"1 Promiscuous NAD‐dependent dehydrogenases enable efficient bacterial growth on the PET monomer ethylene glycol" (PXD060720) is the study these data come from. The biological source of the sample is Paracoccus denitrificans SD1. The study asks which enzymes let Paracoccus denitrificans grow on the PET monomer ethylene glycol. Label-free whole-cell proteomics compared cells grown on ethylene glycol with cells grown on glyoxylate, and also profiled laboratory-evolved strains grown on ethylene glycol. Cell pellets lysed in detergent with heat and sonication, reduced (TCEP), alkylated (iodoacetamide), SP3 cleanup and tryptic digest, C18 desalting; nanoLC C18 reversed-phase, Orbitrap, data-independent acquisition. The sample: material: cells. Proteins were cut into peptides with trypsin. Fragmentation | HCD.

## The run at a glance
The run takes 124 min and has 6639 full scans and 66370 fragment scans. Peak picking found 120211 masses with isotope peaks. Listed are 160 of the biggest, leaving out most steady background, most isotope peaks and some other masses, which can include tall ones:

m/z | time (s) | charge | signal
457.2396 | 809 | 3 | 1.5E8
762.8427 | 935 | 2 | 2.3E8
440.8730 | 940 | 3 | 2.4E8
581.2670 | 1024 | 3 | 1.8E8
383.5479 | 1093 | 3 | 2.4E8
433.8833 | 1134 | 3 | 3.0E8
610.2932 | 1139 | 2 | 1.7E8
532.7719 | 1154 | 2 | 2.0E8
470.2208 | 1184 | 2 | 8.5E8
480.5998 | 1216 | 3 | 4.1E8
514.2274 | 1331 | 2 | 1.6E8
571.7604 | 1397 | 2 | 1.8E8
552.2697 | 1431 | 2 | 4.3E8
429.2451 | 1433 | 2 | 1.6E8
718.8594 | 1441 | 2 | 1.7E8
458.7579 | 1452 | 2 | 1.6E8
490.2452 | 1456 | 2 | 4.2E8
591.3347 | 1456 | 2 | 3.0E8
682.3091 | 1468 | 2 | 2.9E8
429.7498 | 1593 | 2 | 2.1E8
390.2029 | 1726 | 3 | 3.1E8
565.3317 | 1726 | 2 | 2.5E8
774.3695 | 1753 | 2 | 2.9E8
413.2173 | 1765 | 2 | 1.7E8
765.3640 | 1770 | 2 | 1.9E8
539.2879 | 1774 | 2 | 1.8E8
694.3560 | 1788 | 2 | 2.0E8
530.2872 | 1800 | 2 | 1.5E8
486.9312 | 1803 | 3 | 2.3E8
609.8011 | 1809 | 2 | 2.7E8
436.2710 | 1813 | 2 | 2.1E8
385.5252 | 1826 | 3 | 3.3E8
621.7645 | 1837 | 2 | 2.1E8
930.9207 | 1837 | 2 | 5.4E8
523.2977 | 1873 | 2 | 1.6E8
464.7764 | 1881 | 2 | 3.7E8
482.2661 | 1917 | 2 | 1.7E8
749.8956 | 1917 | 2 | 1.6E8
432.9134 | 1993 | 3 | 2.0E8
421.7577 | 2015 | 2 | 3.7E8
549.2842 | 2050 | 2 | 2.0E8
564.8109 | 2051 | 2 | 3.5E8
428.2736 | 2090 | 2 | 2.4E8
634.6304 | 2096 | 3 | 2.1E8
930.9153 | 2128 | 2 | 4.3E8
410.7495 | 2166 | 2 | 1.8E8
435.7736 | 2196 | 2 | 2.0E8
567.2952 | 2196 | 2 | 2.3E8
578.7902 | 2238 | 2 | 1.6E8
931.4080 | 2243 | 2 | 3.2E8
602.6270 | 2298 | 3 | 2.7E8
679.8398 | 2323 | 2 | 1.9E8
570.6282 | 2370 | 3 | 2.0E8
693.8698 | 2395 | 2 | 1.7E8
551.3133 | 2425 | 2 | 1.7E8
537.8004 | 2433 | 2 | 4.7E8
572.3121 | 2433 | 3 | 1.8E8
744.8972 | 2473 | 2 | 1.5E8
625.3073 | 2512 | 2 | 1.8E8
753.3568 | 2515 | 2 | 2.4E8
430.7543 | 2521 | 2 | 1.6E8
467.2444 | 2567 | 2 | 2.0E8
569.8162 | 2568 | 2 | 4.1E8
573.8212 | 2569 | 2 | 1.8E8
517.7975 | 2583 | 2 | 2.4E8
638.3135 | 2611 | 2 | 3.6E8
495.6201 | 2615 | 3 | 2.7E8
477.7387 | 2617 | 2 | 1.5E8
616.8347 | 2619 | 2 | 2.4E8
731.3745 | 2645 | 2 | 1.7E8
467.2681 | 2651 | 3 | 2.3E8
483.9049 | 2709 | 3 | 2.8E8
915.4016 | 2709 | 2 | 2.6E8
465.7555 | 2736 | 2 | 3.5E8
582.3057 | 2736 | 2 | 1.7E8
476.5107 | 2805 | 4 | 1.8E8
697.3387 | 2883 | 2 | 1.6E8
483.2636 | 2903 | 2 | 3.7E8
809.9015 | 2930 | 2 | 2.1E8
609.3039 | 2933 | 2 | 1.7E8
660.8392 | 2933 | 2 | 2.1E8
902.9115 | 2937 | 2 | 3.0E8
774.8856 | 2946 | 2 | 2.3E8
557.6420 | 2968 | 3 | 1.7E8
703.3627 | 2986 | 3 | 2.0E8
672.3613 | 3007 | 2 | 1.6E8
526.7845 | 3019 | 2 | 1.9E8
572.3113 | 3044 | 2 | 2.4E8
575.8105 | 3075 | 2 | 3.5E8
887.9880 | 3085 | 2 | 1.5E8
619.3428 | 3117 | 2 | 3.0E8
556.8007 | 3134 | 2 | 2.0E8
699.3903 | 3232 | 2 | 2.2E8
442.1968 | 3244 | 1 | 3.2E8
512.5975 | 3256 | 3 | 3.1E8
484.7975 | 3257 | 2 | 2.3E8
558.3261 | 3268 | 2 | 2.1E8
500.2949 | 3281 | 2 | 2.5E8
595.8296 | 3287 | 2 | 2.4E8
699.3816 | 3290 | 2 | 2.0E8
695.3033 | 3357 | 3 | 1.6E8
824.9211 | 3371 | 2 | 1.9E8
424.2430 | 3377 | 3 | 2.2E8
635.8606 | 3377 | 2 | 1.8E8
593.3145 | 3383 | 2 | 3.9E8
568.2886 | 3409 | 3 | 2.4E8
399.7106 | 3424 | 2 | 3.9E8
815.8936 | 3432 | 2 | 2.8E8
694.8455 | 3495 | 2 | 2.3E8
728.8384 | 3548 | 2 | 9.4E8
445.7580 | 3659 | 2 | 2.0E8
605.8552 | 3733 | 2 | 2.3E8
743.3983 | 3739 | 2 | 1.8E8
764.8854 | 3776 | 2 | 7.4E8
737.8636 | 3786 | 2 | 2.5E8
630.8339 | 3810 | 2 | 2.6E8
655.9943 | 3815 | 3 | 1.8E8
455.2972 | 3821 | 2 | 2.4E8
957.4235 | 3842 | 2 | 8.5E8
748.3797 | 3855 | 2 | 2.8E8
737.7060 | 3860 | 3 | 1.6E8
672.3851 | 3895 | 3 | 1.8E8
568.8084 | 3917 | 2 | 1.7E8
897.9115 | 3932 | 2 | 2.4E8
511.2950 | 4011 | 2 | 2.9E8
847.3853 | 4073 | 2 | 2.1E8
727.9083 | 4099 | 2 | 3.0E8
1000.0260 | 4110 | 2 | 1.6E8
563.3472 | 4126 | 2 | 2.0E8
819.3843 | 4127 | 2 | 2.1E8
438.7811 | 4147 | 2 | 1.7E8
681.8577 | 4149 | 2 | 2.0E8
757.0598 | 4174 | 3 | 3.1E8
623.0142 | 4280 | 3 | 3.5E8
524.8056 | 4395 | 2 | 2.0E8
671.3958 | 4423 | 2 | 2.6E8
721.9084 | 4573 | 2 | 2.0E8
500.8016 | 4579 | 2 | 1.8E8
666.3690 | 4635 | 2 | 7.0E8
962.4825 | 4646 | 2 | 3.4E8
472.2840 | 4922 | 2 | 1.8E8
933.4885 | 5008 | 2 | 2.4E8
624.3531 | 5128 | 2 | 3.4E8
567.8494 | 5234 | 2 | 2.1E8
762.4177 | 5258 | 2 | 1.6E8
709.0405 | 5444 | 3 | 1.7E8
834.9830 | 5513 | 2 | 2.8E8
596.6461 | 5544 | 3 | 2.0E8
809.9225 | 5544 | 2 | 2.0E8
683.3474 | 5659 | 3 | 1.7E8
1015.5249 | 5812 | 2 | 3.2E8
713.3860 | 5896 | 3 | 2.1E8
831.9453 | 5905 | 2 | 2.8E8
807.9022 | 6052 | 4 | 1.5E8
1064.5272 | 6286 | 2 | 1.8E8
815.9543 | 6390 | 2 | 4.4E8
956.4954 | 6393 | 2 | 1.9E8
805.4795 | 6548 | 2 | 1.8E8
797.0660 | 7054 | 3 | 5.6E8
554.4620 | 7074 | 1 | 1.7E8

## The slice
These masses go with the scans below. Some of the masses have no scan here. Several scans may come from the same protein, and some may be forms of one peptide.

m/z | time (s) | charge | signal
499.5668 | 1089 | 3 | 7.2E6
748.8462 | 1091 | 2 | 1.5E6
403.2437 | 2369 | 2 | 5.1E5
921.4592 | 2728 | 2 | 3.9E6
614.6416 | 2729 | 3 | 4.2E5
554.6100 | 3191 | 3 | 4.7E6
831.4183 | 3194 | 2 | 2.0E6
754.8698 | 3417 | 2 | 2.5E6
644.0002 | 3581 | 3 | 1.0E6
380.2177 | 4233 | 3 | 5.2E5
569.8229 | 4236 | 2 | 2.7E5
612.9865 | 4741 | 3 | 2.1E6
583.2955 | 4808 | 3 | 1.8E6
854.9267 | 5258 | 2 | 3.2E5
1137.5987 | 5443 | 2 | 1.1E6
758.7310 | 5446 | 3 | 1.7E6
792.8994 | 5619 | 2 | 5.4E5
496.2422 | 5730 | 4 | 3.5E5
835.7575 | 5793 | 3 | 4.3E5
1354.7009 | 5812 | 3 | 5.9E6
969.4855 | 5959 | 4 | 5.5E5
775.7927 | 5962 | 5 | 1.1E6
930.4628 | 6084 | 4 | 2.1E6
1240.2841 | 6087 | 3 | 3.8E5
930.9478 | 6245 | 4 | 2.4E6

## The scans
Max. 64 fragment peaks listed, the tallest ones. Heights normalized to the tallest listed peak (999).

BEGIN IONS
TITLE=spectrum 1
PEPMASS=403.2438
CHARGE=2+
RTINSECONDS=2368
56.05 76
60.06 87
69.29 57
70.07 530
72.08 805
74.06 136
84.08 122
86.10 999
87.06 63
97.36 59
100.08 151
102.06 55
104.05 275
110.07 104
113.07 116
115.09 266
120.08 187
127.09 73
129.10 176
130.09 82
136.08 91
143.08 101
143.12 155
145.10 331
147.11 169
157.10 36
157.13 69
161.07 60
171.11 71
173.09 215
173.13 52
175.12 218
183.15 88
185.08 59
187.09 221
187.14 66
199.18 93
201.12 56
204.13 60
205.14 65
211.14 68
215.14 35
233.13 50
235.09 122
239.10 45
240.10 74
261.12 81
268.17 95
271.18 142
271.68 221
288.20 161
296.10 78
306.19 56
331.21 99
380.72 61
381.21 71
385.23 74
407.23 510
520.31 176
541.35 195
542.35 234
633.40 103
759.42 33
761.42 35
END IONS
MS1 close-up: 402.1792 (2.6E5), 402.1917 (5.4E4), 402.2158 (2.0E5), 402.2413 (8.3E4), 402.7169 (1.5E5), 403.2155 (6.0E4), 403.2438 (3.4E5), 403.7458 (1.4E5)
Possible sequences:
1. ATLLPYK 95%
Explained peaks: 70.07 = immonium P, 74.06 = immonium T, 84.08 = immonium K-NH3, 86.10 = immonium L/I, 129.10 = y1-H2O, 130.09 = y1-NH3, 136.08 = immonium Y, 145.10 = a2, 147.11 = y1, 173.09 = b2, 268.17 = b3-H2O, 407.23 = y3, 520.31 = y4, 633.40 = y5

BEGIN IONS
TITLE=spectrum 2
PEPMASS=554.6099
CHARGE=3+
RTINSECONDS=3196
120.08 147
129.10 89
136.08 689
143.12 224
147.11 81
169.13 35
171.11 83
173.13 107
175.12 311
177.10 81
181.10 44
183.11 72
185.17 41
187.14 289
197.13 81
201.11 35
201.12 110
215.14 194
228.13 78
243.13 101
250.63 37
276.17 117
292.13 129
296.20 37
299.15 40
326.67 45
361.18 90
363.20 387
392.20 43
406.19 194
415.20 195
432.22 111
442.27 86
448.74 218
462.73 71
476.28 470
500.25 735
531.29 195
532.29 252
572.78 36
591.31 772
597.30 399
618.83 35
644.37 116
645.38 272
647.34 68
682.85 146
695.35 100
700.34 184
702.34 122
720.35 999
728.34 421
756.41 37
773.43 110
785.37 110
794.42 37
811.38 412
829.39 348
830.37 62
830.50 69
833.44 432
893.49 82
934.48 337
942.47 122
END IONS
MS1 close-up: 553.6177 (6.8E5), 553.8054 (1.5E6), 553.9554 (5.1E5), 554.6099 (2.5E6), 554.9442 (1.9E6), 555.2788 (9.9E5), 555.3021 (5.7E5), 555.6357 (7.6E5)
Possible sequences:
1. LRDDPMTLEDLSTR 99%
Explained peaks: 173.13 = LS-CO internal, 175.12 = y1, 183.11 = LS-H2O internal, 187.14 = TL-CO internal, 197.13 = TL-H2O internal, 201.12 = LS internal, 215.14 = TL internal, 243.13 = LE internal, 250.63 = b4 2+, 276.17 = y2, 299.15 = b5 2+, 363.20 = y3, 406.19 = b7-H2O 2+, 415.20 = b7 2+, 462.73 = b8-H2O 2+, 476.28 = y4, 500.25 = b4, 572.78 = y10-H2O 2+, 591.31 = y5, 597.30 = b5, 700.34 = a6, 702.34 = y6-H2O, 720.35 = y6, 728.34 = b6, 811.38 = b7-H2O, 829.39 = b7, 833.44 = y7, 934.48 = y8, 942.47 = b8
Likely co-fragmented peptide: GLYQIVAGER (2+), giving 171.11 = b2, 361.18 = y3, 432.22 = y4, 531.29 = y5, 644.37 = y6

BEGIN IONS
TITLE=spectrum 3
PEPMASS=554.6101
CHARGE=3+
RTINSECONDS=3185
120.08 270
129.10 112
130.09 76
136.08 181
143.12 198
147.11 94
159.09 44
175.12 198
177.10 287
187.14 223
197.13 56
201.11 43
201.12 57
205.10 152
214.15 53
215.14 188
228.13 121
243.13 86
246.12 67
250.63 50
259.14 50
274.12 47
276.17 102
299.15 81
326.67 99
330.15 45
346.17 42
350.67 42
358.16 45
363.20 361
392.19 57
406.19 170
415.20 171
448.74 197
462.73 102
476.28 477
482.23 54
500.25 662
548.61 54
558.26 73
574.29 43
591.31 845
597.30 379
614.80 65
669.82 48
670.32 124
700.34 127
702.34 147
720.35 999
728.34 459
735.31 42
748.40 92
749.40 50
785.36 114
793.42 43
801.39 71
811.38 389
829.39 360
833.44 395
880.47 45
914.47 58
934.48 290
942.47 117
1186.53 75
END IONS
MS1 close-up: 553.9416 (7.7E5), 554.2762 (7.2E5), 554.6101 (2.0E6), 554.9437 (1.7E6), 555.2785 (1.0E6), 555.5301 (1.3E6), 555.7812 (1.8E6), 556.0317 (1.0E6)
Same precursor as scan 2 and at about the same time. Recurring here: scan 2's y1, y2, y3, y4, y5, y6, y7 and y8.
Possible sequences:
1. LRDDPMTLEDLSTR 99%
Explained peaks: 175.12 = y1, 187.14 = TL-CO internal, 197.13 = TL-H2O internal, 201.12 = LS internal, 215.14 = TL internal, 243.13 = LE internal, 250.63 = b4 2+, 259.14 = y2-NH3, 276.17 = y2, 299.15 = b5 2+, 330.15 = PMT internal, 346.17 = y3-NH3, 358.16 = LED internal, 363.20 = y3, 406.19 = b7-H2O 2+, 415.20 = b7 2+, 462.73 = b8-H2O 2+, 476.28 = y4, 482.23 = b4-H2O, 500.25 = b4, 548.61 = p-H2O 3+, 574.29 = y5-NH3, 591.31 = y5, 597.30 = b5, 700.34 = a6, 702.34 = y6-H2O, 720.35 = y6, 728.34 = b6, 801.39 = a7, 811.38 = b7-H2O, 829.39 = b7, 833.44 = y7, 914.47 = a8, 934.48 = y8, 942.47 = b8, 1186.53 = b10

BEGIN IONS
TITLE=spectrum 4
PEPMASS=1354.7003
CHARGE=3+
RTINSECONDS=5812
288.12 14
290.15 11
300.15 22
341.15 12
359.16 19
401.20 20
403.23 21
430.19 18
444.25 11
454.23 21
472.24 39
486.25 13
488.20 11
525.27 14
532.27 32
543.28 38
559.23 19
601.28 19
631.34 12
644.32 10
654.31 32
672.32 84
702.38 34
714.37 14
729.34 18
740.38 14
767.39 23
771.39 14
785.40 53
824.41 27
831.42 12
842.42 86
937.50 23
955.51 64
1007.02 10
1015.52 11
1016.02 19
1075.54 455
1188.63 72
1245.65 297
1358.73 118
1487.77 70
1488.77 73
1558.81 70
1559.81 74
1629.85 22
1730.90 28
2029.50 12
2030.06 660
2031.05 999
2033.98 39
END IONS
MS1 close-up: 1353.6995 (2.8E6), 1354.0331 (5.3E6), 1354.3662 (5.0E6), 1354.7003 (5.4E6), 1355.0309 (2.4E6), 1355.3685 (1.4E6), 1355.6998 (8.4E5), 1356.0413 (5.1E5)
Possible sequences: unassigned

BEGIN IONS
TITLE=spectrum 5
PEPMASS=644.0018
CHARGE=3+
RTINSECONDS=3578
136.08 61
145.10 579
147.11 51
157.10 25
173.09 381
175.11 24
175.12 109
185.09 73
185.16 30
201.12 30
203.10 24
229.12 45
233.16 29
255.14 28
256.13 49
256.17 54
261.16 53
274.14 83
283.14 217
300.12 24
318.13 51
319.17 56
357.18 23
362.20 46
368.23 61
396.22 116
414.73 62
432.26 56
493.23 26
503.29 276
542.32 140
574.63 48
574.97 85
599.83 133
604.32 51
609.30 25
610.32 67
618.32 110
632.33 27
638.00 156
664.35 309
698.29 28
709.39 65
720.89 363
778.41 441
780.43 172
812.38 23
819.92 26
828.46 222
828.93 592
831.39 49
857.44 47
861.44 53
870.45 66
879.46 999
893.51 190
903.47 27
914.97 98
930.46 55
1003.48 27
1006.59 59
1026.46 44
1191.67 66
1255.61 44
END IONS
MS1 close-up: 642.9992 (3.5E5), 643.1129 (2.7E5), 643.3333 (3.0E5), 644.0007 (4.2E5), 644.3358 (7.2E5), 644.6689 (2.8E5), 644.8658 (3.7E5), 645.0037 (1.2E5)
Possible sequences:
1. TATTDIEDRVPLDALGSR 99%
Explained peaks: 145.10 = a2, 173.09 = b2, 175.11 = TT-CO internal, 175.12 = y1, 185.09 = TT-H2O internal, 201.12 = DI-CO internal, 203.10 = TT internal, 229.12 = DI internal, 256.13 = b3-H2O, 274.14 = b3, 300.12 = TTD-H2O internal, 318.13 = TTD internal, 319.17 = y3, 357.18 = b4-H2O, 414.73 = y8 2+, 432.26 = y4, 493.23 = b9-H2O 2+, 503.29 = y5, 542.32 = y10 2+, 599.83 = y11 2+, 610.32 = y17 3+, 618.32 = y6, 638.00 = p-H2O 3+, 664.35 = y12 2+, 720.89 = y13 2+, 778.41 = y14 2+, 819.92 = y15-H2O 2+, 828.46 = y8, 828.93 = y15 2+, 870.45 = y16-H2O 2+, 879.46 = y16 2+, 914.97 = y17 2+

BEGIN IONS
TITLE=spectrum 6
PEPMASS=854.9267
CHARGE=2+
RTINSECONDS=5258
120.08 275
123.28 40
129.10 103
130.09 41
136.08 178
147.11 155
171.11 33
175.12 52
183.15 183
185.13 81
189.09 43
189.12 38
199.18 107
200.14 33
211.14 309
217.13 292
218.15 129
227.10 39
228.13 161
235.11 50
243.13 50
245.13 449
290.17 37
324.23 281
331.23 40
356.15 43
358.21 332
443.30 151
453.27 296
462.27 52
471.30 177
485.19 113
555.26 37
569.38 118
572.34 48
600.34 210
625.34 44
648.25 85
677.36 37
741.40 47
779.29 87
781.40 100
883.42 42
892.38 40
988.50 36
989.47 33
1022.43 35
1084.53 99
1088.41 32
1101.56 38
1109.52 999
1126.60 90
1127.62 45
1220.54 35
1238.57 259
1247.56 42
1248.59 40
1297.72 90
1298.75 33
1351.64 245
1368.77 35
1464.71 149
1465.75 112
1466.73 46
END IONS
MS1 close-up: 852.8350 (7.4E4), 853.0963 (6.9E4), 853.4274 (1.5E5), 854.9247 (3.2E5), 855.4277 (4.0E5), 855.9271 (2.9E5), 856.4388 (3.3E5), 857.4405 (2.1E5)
Possible sequences:
1. FPLLEPEEEYMLAK 99%
Explained peaks: 120.08 = immonium F, 129.10 = y1-H2O, 130.09 = y1-NH3, 136.08 = immonium Y, 147.11 = y1, 183.15 = PL-CO internal, 185.13 = LA internal, 200.14 = y2-H2O, 211.14 = PL internal, 217.13 = a2, 218.15 = y2, 227.10 = EP internal, 243.13 = LE internal, 245.13 = b2, 324.23 = PLL internal, 331.23 = y3, 356.15 = EPE internal, 358.21 = b3, 443.30 = a4, 453.27 = PLLE internal, 462.27 = y4, 471.30 = b4, 485.19 = EPEE internal, 555.26 = y9 2+, 572.34 = a5, 600.34 = b5, 625.34 = y5, 648.25 = PEEEY internal, 779.29 = PEEEYM internal, 781.40 = y13 2+, 883.42 = y7, 1084.53 = b9, 1109.52 = y9, 1220.54 = y10-H2O, 1238.57 = y10, 1351.64 = y11, 1464.71 = y12

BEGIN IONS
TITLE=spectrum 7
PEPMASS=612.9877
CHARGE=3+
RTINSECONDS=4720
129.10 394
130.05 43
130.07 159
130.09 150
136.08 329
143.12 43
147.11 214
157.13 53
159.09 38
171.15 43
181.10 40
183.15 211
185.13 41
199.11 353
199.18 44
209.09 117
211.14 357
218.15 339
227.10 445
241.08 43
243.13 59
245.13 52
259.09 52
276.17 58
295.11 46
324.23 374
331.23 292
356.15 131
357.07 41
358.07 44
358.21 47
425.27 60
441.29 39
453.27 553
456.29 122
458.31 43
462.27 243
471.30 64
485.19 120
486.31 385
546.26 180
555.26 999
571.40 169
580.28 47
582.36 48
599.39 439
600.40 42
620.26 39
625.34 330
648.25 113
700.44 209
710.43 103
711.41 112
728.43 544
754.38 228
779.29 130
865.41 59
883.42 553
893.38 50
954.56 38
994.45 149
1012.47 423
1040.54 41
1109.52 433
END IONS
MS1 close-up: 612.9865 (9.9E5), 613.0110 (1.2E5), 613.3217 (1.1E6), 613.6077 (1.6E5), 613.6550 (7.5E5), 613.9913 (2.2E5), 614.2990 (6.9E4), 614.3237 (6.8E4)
Against scan 6, this peptide measures about 128.10 Da heavier. Recurring here: scan 6's y1, y2, y3, y4, y5, y7, y9 and y9 2+. Shifted by that mass: scan 6's b3 to 486.31 (b4 here), b4 to 599.39 (b5 here), b5 to 728.43 (b6 here).
Possible sequences:
1. KFPLLEPEEEYMLAK 99%
Explained peaks: 129.10 = y1-H2O, 130.09 = y1-NH3, 136.08 = immonium Y, 147.11 = y1, 157.13 = LA-CO internal, 183.15 = PL-CO internal, 185.13 = LA internal, 199.11 = EP-CO internal, 209.09 = EP-H2O internal, 211.14 = PL internal, 218.15 = y2, 227.10 = EP internal, 241.08 = EE-H2O internal, 243.13 = LE internal, 245.13 = FP internal, 259.09 = EE internal, 276.17 = b2, 295.11 = YM internal, 324.23 = PLL internal, 331.23 = y3, 356.15 = EPE internal, 358.21 = FPL internal, 453.27 = PLLE internal, 458.31 = a4, 462.27 = y4, 471.30 = FPLL internal, 485.19 = EPEE internal, 486.31 = b4, 546.26 = y9-H2O 2+, 555.26 = y9 2+, 571.40 = a5, 582.36 = b5-NH3, 599.39 = b5, 625.34 = y5, 648.25 = PEEEY internal, 700.44 = a6, 710.43 = b6-H2O, 711.41 = b6-NH3, 728.43 = b6, 754.38 = y6, 779.29 = PEEEYM internal, 865.41 = y7-H2O, 883.42 = y7, 994.45 = y8-H2O, 1012.47 = y8, 1109.52 = y9

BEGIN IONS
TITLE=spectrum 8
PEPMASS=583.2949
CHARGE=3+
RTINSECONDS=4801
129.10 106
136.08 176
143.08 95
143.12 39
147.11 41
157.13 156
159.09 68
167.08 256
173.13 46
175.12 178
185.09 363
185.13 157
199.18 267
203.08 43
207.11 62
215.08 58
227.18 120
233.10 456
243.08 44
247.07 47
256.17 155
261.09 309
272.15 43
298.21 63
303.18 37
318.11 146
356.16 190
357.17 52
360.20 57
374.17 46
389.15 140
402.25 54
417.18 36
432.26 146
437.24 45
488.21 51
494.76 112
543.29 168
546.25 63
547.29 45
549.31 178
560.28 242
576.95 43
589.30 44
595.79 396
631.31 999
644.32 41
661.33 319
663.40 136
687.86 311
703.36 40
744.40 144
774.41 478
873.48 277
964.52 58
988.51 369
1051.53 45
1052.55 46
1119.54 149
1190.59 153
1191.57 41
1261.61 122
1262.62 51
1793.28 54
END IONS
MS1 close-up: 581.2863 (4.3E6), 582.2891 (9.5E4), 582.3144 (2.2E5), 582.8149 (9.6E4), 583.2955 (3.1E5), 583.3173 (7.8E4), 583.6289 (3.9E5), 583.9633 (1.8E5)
Possible sequences:
1. EMLIAAMDVLNDREK 99%
Explained peaks: 129.10 = y1-H2O, 143.08 = AA internal, 147.11 = y1, 157.13 = IA-CO internal, 185.13 = IA internal, 199.18 = LI-CO internal, 203.08 = AM internal, 227.18 = LI internal, 233.10 = a2, 243.08 = b2-H2O, 247.07 = MD internal, 256.17 = IAA internal, 261.09 = b2, 298.21 = LIA internal, 318.11 = AMD internal, 356.16 = b3-H2O, 374.17 = b3, 389.15 = AAMD internal, 417.18 = AMDV internal, 432.26 = y3, 437.24 = y7 2+, 494.76 = y8 2+, 547.29 = y4, 560.28 = y9 2+, 595.79 = y10 2+, 631.31 = y11 2+, 661.33 = y5, 687.86 = y12 2+, 744.40 = y13 2+, 774.41 = y6, 873.48 = y7, 988.51 = y8, 1119.54 = y9, 1190.59 = y10, 1261.61 = y11

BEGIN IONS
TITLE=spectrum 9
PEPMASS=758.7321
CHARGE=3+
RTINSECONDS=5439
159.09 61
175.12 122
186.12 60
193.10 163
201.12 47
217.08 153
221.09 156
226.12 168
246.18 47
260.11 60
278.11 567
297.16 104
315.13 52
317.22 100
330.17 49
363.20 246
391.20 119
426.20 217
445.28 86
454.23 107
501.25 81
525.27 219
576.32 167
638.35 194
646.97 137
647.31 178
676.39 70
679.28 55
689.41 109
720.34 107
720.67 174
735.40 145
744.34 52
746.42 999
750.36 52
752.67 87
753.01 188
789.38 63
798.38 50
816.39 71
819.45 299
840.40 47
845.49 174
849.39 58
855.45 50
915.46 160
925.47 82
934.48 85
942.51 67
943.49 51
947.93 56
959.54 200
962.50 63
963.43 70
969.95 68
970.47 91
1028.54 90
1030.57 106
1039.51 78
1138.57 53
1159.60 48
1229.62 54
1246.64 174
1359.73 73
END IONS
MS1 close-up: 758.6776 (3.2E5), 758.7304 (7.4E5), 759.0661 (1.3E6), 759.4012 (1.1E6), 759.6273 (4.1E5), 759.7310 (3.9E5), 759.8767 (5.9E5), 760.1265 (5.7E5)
Possible sequences:
1. GYGLPQAEVISEANVGLMQAVK 99%
Explained peaks: 193.10 = a2, 201.12 = IS internal, 217.08 = SE internal, 221.09 = b2, 226.12 = PQ internal, 246.18 = y2, 260.11 = b3-H2O, 278.11 = b3, 297.16 = PQA internal, 315.13 = EAN internal, 317.22 = y3, 330.17 = ISE internal, 363.20 = a4, 391.20 = b4, 426.20 = PQAE internal, 445.28 = y4, 525.27 = PQAEV internal, 576.32 = y5, 638.35 = PQAEVI internal, 689.41 = y6, 746.42 = y7, 798.38 = b8-H2O, 816.39 = b8, 845.49 = y8, 915.46 = b9, 942.51 = y18 2+, 959.54 = y9, 1028.54 = b10, 1030.57 = y10, 1159.60 = y11, 1229.62 = y12-NH3, 1246.64 = y12, 1359.73 = y13

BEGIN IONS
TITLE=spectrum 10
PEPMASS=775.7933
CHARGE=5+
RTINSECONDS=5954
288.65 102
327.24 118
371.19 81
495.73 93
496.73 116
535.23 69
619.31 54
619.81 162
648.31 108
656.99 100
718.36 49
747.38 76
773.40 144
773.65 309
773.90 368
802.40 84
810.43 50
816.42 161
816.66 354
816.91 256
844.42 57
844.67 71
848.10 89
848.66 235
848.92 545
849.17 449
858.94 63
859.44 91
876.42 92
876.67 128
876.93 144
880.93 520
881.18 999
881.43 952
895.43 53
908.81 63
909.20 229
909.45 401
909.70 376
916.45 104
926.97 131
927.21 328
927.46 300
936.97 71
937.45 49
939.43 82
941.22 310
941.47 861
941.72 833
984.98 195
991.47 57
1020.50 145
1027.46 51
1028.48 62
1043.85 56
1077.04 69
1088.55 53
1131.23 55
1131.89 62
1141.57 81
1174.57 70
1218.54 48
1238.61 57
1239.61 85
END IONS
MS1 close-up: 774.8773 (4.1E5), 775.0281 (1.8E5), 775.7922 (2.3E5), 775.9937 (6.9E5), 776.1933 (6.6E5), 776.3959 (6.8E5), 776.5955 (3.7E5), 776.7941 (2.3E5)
Possible sequences:
1. LGALEEGDLRPENVTQIAHDLNVTEQEVIDMNRR 90%
Explained peaks: 288.65 = y4 2+, 656.99 = y16 3+, 718.36 = y18 3+, 747.38 = b14 2+, 802.40 = y13 2+, 858.94 = y14 2+, 859.44 = y14 2+ M+1, 916.45 = y15 2+, 984.98 = y16 2+, 1020.50 = y17 2+, 1077.04 = y18 2+, 1131.23 = y29 3+

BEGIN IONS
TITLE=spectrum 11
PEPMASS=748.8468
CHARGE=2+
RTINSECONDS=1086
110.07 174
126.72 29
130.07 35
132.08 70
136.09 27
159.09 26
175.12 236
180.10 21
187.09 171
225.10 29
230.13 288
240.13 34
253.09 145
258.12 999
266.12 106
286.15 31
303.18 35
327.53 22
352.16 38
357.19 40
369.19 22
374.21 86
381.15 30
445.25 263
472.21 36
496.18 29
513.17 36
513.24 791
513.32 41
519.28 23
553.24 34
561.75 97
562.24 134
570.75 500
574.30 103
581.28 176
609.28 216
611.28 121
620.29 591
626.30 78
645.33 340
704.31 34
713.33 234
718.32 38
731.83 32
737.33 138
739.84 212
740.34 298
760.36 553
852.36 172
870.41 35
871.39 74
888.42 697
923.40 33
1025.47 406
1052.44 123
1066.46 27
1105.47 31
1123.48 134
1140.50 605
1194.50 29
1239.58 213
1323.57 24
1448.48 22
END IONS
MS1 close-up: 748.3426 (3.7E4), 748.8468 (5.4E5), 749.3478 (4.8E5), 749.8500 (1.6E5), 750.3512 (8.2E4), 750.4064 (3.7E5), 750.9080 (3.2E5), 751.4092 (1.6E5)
Possible sequences:
1. AWVDHQDAEAAQR 99%
Explained peaks: 110.07 = immonium H, 159.09 = immonium W, 175.12 = y1, 225.10 = DH-CO internal, 230.13 = a2, 253.09 = DH internal, 258.12 = b2, 266.12 = HQ internal, 286.15 = y2-NH3, 303.18 = y2, 352.16 = VDH internal, 357.19 = b3, 374.21 = y3, 381.15 = DHQ internal, 445.25 = y4, 472.21 = b4, 496.18 = DHQD internal, 513.24 = y9 2+, 553.24 = b10-H2O 2+, 561.75 = y10-H2O 2+, 562.24 = b10 2+, 570.75 = y10 2+, 574.30 = y5, 581.28 = a5, 609.28 = b5, 611.28 = y11-H2O 2+, 620.29 = y11 2+, 645.33 = y6, 713.33 = y12 2+, 737.33 = b6, 739.84 = p-H2O 2+, 740.34 = p-NH3 2+, 760.36 = y7, 852.36 = b7, 870.41 = y8-H2O, 871.39 = y8-NH3, 888.42 = y8, 923.40 = b8, 1025.47 = y9, 1052.44 = b9, 1105.47 = b10-H2O, 1123.48 = b10, 1140.50 = y10, 1239.58 = y11

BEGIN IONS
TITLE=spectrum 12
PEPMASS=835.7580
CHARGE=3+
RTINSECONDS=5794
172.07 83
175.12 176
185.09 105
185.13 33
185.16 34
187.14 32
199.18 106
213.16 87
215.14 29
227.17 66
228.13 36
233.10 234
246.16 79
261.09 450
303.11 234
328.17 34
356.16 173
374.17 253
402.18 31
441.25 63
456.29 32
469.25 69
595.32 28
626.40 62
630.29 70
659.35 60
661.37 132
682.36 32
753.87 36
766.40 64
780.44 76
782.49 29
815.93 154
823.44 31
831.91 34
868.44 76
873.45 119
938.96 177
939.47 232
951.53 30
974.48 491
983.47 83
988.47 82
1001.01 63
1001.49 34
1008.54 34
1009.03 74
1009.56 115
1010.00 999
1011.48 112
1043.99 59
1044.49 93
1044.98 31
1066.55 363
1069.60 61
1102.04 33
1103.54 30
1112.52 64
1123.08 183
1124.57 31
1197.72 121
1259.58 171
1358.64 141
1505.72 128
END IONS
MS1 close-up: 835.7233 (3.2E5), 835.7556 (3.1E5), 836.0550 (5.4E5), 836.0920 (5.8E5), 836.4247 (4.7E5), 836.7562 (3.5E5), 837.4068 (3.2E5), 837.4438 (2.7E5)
Compared with scan 8, this peptide measures about 757.39 Da heavier. The peaks in common include that scan's b2 and b3. Moved by the same mass, divided by the ion's charge: that scan's y7 2+ to 815.93 (y13 2+ here), y8 2+ to 873.45 (y14 2+ here), y9 2+ to 938.96 (y15 2+ here), y11 2+ to 1010.00 (y17 2+ here), y12 2+ to 1066.55 (y18 2+ here).
Possible sequences:
1. EMLIAAMDVLNDREKDILMER 99%
Explained peaks: 175.12 = y1, 185.13 = IA internal, 185.16 = VL-CO internal, 199.18 = LI-CO internal, 213.16 = VL internal, 227.17 = LI internal, 228.13 = LN internal, 233.10 = a2, 261.09 = b2, 356.16 = b3-H2O, 374.17 = b3, 469.25 = b4-H2O, 595.32 = y9 2+, 661.37 = y5, 766.40 = y12 2+, 815.93 = y13 2+, 873.45 = y14 2+, 938.96 = y15 2+, 939.47 = y15 2+ M+1, 1001.01 = y17-H2O 2+, 1001.49 = y17-NH3 2+, 1010.00 = y17 2+, 1066.55 = y18 2+, 1123.08 = y19 2+

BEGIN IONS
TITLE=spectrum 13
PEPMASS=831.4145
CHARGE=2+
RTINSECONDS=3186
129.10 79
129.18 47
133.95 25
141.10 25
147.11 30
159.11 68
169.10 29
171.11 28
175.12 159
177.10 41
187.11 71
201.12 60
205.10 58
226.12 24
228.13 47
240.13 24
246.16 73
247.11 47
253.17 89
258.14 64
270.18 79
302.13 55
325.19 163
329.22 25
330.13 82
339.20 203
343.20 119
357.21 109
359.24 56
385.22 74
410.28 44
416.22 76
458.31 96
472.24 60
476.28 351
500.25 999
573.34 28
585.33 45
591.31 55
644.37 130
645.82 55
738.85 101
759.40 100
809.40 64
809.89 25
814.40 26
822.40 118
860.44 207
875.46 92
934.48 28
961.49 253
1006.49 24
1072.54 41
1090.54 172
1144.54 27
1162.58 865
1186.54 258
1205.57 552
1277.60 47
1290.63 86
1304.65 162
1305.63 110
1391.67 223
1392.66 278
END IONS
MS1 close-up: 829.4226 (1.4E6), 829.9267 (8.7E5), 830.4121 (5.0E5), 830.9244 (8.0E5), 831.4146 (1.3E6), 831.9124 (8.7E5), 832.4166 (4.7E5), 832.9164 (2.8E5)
The same neutral mass as scan 3, in a different charge state and at about the same time. Recurring here: that scan's b4, b10, y1, y4, y5 and y8.
Possible sequences:
1. LRDDPMTLEDLSTR 90%
Explained peaks: 175.12 = y1, 253.17 = b2-NH3, 385.22 = b3, 476.28 = y4, 500.25 = b4, 591.31 = y5, 822.40 = p-H2O 2+, 934.48 = y8, 1162.58 = y10, 1186.54 = b10, 1277.60 = y11

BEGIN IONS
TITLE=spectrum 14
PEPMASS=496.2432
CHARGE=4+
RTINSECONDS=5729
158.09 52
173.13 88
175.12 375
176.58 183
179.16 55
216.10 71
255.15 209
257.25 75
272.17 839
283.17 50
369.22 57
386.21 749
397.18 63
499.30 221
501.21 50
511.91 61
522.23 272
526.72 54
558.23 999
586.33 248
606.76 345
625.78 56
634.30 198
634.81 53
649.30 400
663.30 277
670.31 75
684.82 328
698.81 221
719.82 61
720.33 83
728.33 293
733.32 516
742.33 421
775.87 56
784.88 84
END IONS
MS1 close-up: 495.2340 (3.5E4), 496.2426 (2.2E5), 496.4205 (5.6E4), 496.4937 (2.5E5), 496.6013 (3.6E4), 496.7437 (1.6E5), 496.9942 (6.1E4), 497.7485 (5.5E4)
Possible sequences: no reliable match

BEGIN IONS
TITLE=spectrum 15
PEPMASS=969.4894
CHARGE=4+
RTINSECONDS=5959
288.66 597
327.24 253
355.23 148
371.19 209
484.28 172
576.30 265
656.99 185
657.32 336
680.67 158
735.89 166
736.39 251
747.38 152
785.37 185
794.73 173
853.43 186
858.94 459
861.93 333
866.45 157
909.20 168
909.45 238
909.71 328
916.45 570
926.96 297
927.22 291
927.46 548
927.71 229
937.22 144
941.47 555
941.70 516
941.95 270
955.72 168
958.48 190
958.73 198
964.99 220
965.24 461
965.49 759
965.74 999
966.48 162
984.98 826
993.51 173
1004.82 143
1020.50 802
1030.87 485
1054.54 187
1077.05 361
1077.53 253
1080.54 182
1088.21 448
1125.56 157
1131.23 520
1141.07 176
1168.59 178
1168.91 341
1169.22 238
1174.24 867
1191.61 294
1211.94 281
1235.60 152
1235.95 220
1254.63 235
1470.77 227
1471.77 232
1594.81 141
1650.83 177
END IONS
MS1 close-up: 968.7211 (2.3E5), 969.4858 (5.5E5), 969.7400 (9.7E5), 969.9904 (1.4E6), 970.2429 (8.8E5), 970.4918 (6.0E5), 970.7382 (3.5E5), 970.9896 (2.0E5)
Same neutral mass as scan 10, in a different charge state and at about the same time. Recurring here: scan 10's y4 2+, y14 2+, y15 2+, y16 2+, y16 3+, y17 2+, y18 2+ and y29 3+.
Possible sequences:
1. LGALEEGDLRPENVTQIAHDLNVTEQEVIDMNRR 90%
Explained peaks: 288.66 = y4 2+, 327.24 = a4, 355.23 = b4, 371.19 = GALE internal, 484.28 = b5, 576.30 = y4, 656.99 = y16 3+, 657.32 = y16 3+ M+1, 680.67 = y17 3+, 747.38 = b14 2+, 785.37 = b8, 794.73 = y20 3+, 853.43 = b16-NH3 2+, 858.94 = y14 2+, 861.93 = b16 2+, 909.20 = y31 4+, 909.45 = y31 4+ M+1, 909.71 = y31 4+ M+2, 916.45 = y15 2+, 926.96 = y32 4+, 927.22 = y32 4+ M+1, 964.99 = p-H2O 4+, 965.24 = p-NH3 4+, 965.49 = p-NH3 4+ M+1, 965.74 = p-NH3 4+ M+2, 984.98 = y16 2+, 1020.50 = y17 2+, 1030.87 = y26 3+, 1054.54 = b10, 1077.05 = y18 2+, 1088.21 = y28 3+, 1131.23 = y29 3+, 1141.07 = y19 2+, 1174.24 = y30 3+, 1191.61 = y20 2+, 1211.94 = y31 3+, 1235.60 = y32 3+, 1254.63 = y33 3+, 1594.81 = b15

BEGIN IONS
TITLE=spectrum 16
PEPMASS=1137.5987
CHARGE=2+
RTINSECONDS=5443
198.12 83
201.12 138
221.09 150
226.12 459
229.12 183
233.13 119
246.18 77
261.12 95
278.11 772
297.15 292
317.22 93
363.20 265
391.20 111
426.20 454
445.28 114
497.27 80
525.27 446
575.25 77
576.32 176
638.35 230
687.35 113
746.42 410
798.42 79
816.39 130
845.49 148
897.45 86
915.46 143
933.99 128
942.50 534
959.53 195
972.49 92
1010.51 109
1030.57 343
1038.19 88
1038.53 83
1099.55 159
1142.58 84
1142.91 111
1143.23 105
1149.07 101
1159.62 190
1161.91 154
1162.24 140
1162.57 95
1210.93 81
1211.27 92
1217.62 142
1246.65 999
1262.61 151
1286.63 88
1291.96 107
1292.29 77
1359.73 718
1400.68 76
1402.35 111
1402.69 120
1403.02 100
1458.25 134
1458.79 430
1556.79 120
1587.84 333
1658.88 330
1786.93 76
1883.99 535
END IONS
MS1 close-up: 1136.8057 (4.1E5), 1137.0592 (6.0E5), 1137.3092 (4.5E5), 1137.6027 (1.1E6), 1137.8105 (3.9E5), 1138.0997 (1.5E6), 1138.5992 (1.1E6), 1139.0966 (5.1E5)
The same neutral mass as scan 9, at another charge and at about the same time. The peaks in common include that scan's y7, y8, y9, y10, y11, y12, y13 and y18 2+.
Possible sequences:
1. GYGLPQAEVISEANVGLMQAVK 90%
Explained peaks: 198.12 = PQ-CO internal, 201.12 = IS internal, 221.09 = b2, 226.12 = PQ internal, 229.12 = EV internal, 246.18 = y2, 278.11 = b3, 297.15 = PQA internal, 317.22 = y3, 363.20 = a4, 391.20 = b4, 426.20 = PQAE internal, 445.28 = y4, 525.27 = PQAEV internal, 576.32 = y5, 638.35 = PQAEVI internal, 687.35 = b7, 746.42 = y7, 816.39 = b8, 845.49 = y8, 897.45 = b9-H2O, 915.46 = b9, 933.99 = y18-NH3 2+, 942.50 = y18 2+, 959.53 = y9, 1030.57 = y10, 1142.58 = y11-NH3, 1159.62 = y11, 1246.65 = y12, 1359.73 = y13, 1458.79 = y14, 1587.84 = y15, 1658.88 = y16, 1786.93 = y17, 1883.99 = y18

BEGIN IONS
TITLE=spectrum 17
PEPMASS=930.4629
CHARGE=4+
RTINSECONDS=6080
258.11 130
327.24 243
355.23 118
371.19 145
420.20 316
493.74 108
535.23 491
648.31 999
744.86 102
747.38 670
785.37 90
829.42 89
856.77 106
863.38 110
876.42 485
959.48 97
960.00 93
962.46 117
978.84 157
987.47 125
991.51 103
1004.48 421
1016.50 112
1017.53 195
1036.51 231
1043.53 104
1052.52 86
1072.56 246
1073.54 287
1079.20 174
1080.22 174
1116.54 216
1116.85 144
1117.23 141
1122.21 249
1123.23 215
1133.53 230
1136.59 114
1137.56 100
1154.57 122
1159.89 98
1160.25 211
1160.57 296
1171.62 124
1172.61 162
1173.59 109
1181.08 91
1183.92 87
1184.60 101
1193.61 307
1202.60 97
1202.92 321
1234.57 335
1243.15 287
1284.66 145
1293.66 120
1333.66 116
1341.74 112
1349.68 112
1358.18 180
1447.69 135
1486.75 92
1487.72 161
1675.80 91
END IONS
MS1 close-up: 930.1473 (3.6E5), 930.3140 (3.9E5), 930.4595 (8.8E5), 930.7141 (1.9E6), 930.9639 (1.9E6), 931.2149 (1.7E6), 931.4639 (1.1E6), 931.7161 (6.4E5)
Compared with scan 15, the neutral mass is about 156.11 Da lighter. Recurring here: that scan's b4 and b8. Moved by the same mass, divided by the ion's charge: that scan's y4 to 420.20 (y3 here), y26 3+ to 978.84 (y25 3+ here), y29 3+ to 1079.20 (y28 3+ here), y30 3+ to 1122.21 (y29 3+ here), y31 3+ to 1159.89 (y30 3+ here).
Possible sequences:
1. LGALEEGDLRPENVTQIAHDLNVTEQEVIDMNR 99%
Explained peaks: 258.11 = EQ internal, 327.24 = a4, 355.23 = b4, 371.19 = GALE internal, 420.20 = y3, 493.74 = y8-H2O 2+, 535.23 = y4, 648.31 = y5, 747.38 = y6, 785.37 = b8, 876.42 = y7, 978.84 = y25 3+, 987.47 = y8-NH3, 991.51 = b27 3+, 1004.48 = y8, 1079.20 = y28 3+, 1122.21 = y29 3+, 1133.53 = y9, 1136.59 = b21 2+, 1154.57 = y20-NH3 2+, 1159.89 = y30 3+, 1184.60 = b22-H2O 2+, 1193.61 = b22 2+, 1202.60 = y32 3+, 1202.92 = y32 3+ M+1, 1234.57 = y10, 1243.15 = b23 2+, 1284.66 = b24-H2O 2+, 1293.66 = b24 2+, 1333.66 = y11, 1349.68 = b25-NH3 2+, 1358.18 = b25 2+, 1447.69 = y12, 1486.75 = b27 2+, 1675.80 = y14

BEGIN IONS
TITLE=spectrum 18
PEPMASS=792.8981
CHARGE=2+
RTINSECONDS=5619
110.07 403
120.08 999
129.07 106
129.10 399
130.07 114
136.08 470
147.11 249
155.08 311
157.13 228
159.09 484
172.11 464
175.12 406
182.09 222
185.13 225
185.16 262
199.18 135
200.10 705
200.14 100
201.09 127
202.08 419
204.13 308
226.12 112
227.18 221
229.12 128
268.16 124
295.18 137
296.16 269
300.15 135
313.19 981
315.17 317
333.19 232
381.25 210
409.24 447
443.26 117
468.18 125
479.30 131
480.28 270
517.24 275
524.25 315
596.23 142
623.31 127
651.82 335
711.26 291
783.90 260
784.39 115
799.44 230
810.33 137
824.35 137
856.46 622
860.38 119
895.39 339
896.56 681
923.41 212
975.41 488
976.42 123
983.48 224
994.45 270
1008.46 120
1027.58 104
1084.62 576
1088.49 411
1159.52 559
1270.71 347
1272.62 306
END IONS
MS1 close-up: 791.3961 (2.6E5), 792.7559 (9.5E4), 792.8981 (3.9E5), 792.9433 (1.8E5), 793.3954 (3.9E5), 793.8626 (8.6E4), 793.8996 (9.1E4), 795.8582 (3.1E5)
Possible sequences:
1. QALLAIDLDDHDVF 99%
Explained peaks: 110.07 = immonium H, 120.08 = immonium F, 157.13 = AL-CO internal, 172.11 = a2, 182.09 = b2-H2O, 185.13 = AL internal, 199.18 = LL-CO internal, 200.10 = b2, 227.18 = LL internal, 229.12 = ID internal, 295.18 = b3-H2O, 296.16 = b3-NH3, 300.15 = AID internal, 313.19 = b3, 409.24 = b4-NH3, 479.30 = b5-H2O, 480.28 = b5-NH3, 517.24 = y4, 651.82 = b12-H2O 2+, 783.90 = p-H2O 2+, 784.39 = p-NH3 2+, 860.38 = y7, 975.41 = y8, 1088.49 = y9, 1159.52 = y10, 1272.62 = y11

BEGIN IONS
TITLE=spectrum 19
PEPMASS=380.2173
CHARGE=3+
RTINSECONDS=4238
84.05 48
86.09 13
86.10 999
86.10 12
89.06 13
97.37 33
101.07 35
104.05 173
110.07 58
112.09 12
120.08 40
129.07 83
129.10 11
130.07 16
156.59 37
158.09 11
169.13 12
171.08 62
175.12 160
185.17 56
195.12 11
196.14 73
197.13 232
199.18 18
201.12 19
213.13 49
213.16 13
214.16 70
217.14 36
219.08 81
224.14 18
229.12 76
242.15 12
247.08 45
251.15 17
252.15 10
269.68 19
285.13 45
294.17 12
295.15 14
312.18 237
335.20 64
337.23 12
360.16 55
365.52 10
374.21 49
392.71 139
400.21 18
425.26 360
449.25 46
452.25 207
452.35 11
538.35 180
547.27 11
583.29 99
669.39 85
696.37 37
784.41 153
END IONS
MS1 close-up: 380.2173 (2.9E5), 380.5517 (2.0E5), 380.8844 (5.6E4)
Possible sequences:
1. QIIDMLLHR 99%
Explained peaks: 84.05 = immonium Q-NH3, 86.10 = immonium L/I, 101.07 = a1, 104.05 = immonium M, 110.07 = immonium H, 112.09 = immonium R-NH3, 156.59 = y2 2+, 158.09 = y1-NH3, 175.12 = y1, 201.12 = ID-CO internal, 213.13 = y3 2+, 214.16 = a2, 219.08 = DM-CO internal, 224.14 = b2-H2O, 229.12 = ID internal, 242.15 = b2, 247.08 = DM internal, 251.15 = LH internal, 269.68 = y4 2+, 294.17 = y2-H2O, 295.15 = y2-NH3, 312.18 = y2, 335.20 = y5 2+, 337.23 = b3-H2O, 360.16 = IDM internal, 374.21 = p-H2O 3+, 392.71 = y6 2+, 425.26 = y3, 449.25 = y7 2+, 452.25 = b4-H2O, 538.35 = y4, 583.29 = b5-H2O, 669.39 = y5, 696.37 = b6-H2O, 784.41 = y6

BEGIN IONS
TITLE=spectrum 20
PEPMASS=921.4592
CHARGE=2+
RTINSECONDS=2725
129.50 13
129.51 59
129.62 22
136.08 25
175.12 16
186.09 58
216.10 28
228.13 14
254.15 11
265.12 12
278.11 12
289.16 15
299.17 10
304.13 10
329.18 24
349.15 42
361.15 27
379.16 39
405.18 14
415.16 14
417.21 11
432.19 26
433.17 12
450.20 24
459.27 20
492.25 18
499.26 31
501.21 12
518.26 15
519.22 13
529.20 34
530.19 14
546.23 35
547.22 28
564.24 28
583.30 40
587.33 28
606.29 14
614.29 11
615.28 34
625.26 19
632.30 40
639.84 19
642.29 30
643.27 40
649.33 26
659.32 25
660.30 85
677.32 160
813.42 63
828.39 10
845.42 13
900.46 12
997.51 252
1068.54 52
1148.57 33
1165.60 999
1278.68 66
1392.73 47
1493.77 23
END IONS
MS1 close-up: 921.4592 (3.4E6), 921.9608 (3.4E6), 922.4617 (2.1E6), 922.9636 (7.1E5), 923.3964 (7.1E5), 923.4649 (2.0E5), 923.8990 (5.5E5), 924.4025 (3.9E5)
Possible sequences:
1. ANYTNLPAPSPEQGLNR 99%
Explained peaks: 136.08 = immonium Y, 175.12 = y1, 186.09 = b2, 216.10 = TN internal, 228.13 = NL internal, 265.12 = YT internal, 278.11 = NY internal, 289.16 = y2, 299.17 = QGL internal, 329.18 = TNL internal, 349.15 = b3, 361.15 = NYT-H2O internal, 379.16 = NYT internal, 432.19 = b4-H2O, 433.17 = b4-NH3, 450.20 = b4, 459.27 = y4, 492.25 = YTNL internal, 499.26 = y9 2+, 546.23 = b5-H2O, 547.22 = b5-NH3, 564.24 = b5, 583.30 = y11 2+, 587.33 = y5, 639.84 = y12 2+, 649.33 = a6, 659.32 = b6-H2O, 660.30 = b6-NH3, 677.32 = b6, 813.42 = y7, 828.39 = b8-NH3, 845.42 = b8, 900.46 = y8, 997.51 = y9, 1068.54 = y10, 1148.57 = y11-NH3, 1165.60 = y11, 1278.68 = y12, 1392.73 = y13, 1493.77 = y14

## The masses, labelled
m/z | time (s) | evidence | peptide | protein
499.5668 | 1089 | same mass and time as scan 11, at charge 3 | AWVDHQDAEAAQR | rpoH
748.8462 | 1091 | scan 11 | AWVDHQDAEAAQR | rpoH
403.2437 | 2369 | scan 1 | ATLLPYK | Benzoate-CoA ligase family (A1AYE4)
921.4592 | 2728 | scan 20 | ANYTNLPAPSPEQGLNR | rpoH
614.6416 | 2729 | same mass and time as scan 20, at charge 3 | ANYTNLPAPSPEQGLNR | rpoH
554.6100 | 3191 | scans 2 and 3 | LRDDPMTLEDLSTR | rpoH
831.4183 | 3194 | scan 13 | LRDDPMTLEDLSTR | rpoH
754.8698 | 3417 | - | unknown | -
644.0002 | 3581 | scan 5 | TATTDIEDRVPLDALGSR | Benzoate-CoA ligase family (A1AYE4)
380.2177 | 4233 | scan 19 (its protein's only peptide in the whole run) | QIIDMLLHR | HI0933 family protein (A1B1E3) (rests on one peptide)
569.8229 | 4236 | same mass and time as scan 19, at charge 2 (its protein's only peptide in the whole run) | QIIDMLLHR | HI0933 family protein (A1B1E3) (rests on one peptide)
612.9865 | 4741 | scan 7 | KFPLLEPEEEYMLAK | rpoH
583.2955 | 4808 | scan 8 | EMLIAAMDVLNDREK | rpoH
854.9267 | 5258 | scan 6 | FPLLEPEEEYMLAK | rpoH
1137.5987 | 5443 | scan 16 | GYGLPQAEVISEANVGLMQAVK | rpoH
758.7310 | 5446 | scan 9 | GYGLPQAEVISEANVGLMQAVK | rpoH
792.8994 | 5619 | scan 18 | QALLAIDLDDHDVF | Benzoate-CoA ligase family (A1AYE4)
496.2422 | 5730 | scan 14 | unknown | -
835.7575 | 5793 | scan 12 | EMLIAAMDVLNDREKDILMER | rpoH
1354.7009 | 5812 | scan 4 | unknown | -
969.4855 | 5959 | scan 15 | LGALEEGDLRPENVTQIAHDLNVTEQEVIDMNRR | rpoH
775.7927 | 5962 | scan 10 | LGALEEGDLRPENVTQIAHDLNVTEQEVIDMNRR | rpoH
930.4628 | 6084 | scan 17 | LGALEEGDLRPENVTQIAHDLNVTEQEVIDMNR | rpoH
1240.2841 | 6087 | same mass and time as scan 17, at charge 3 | LGALEEGDLRPENVTQIAHDLNVTEQEVIDMNR | rpoH
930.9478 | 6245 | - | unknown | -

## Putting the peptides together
- Scans 1, 5 and 18: 3 peptides of Benzoate-CoA ligase family (Pden_0172, A1AYE4). These scans cover residues 9-26, 513-519 and 541-554 of its 554 residues.
- Scans 2, 3, 6, 7, 8, 9, 10, 11, 12, 13, 15, 16, 17 and 20: 10 peptides of RNA polymerase sigma factor RpoH (rpoH, A1B464). These scans cover residues 2-18, 25-52, 70-91, 146-179, 228-248 and 250-263 of its 301 residues.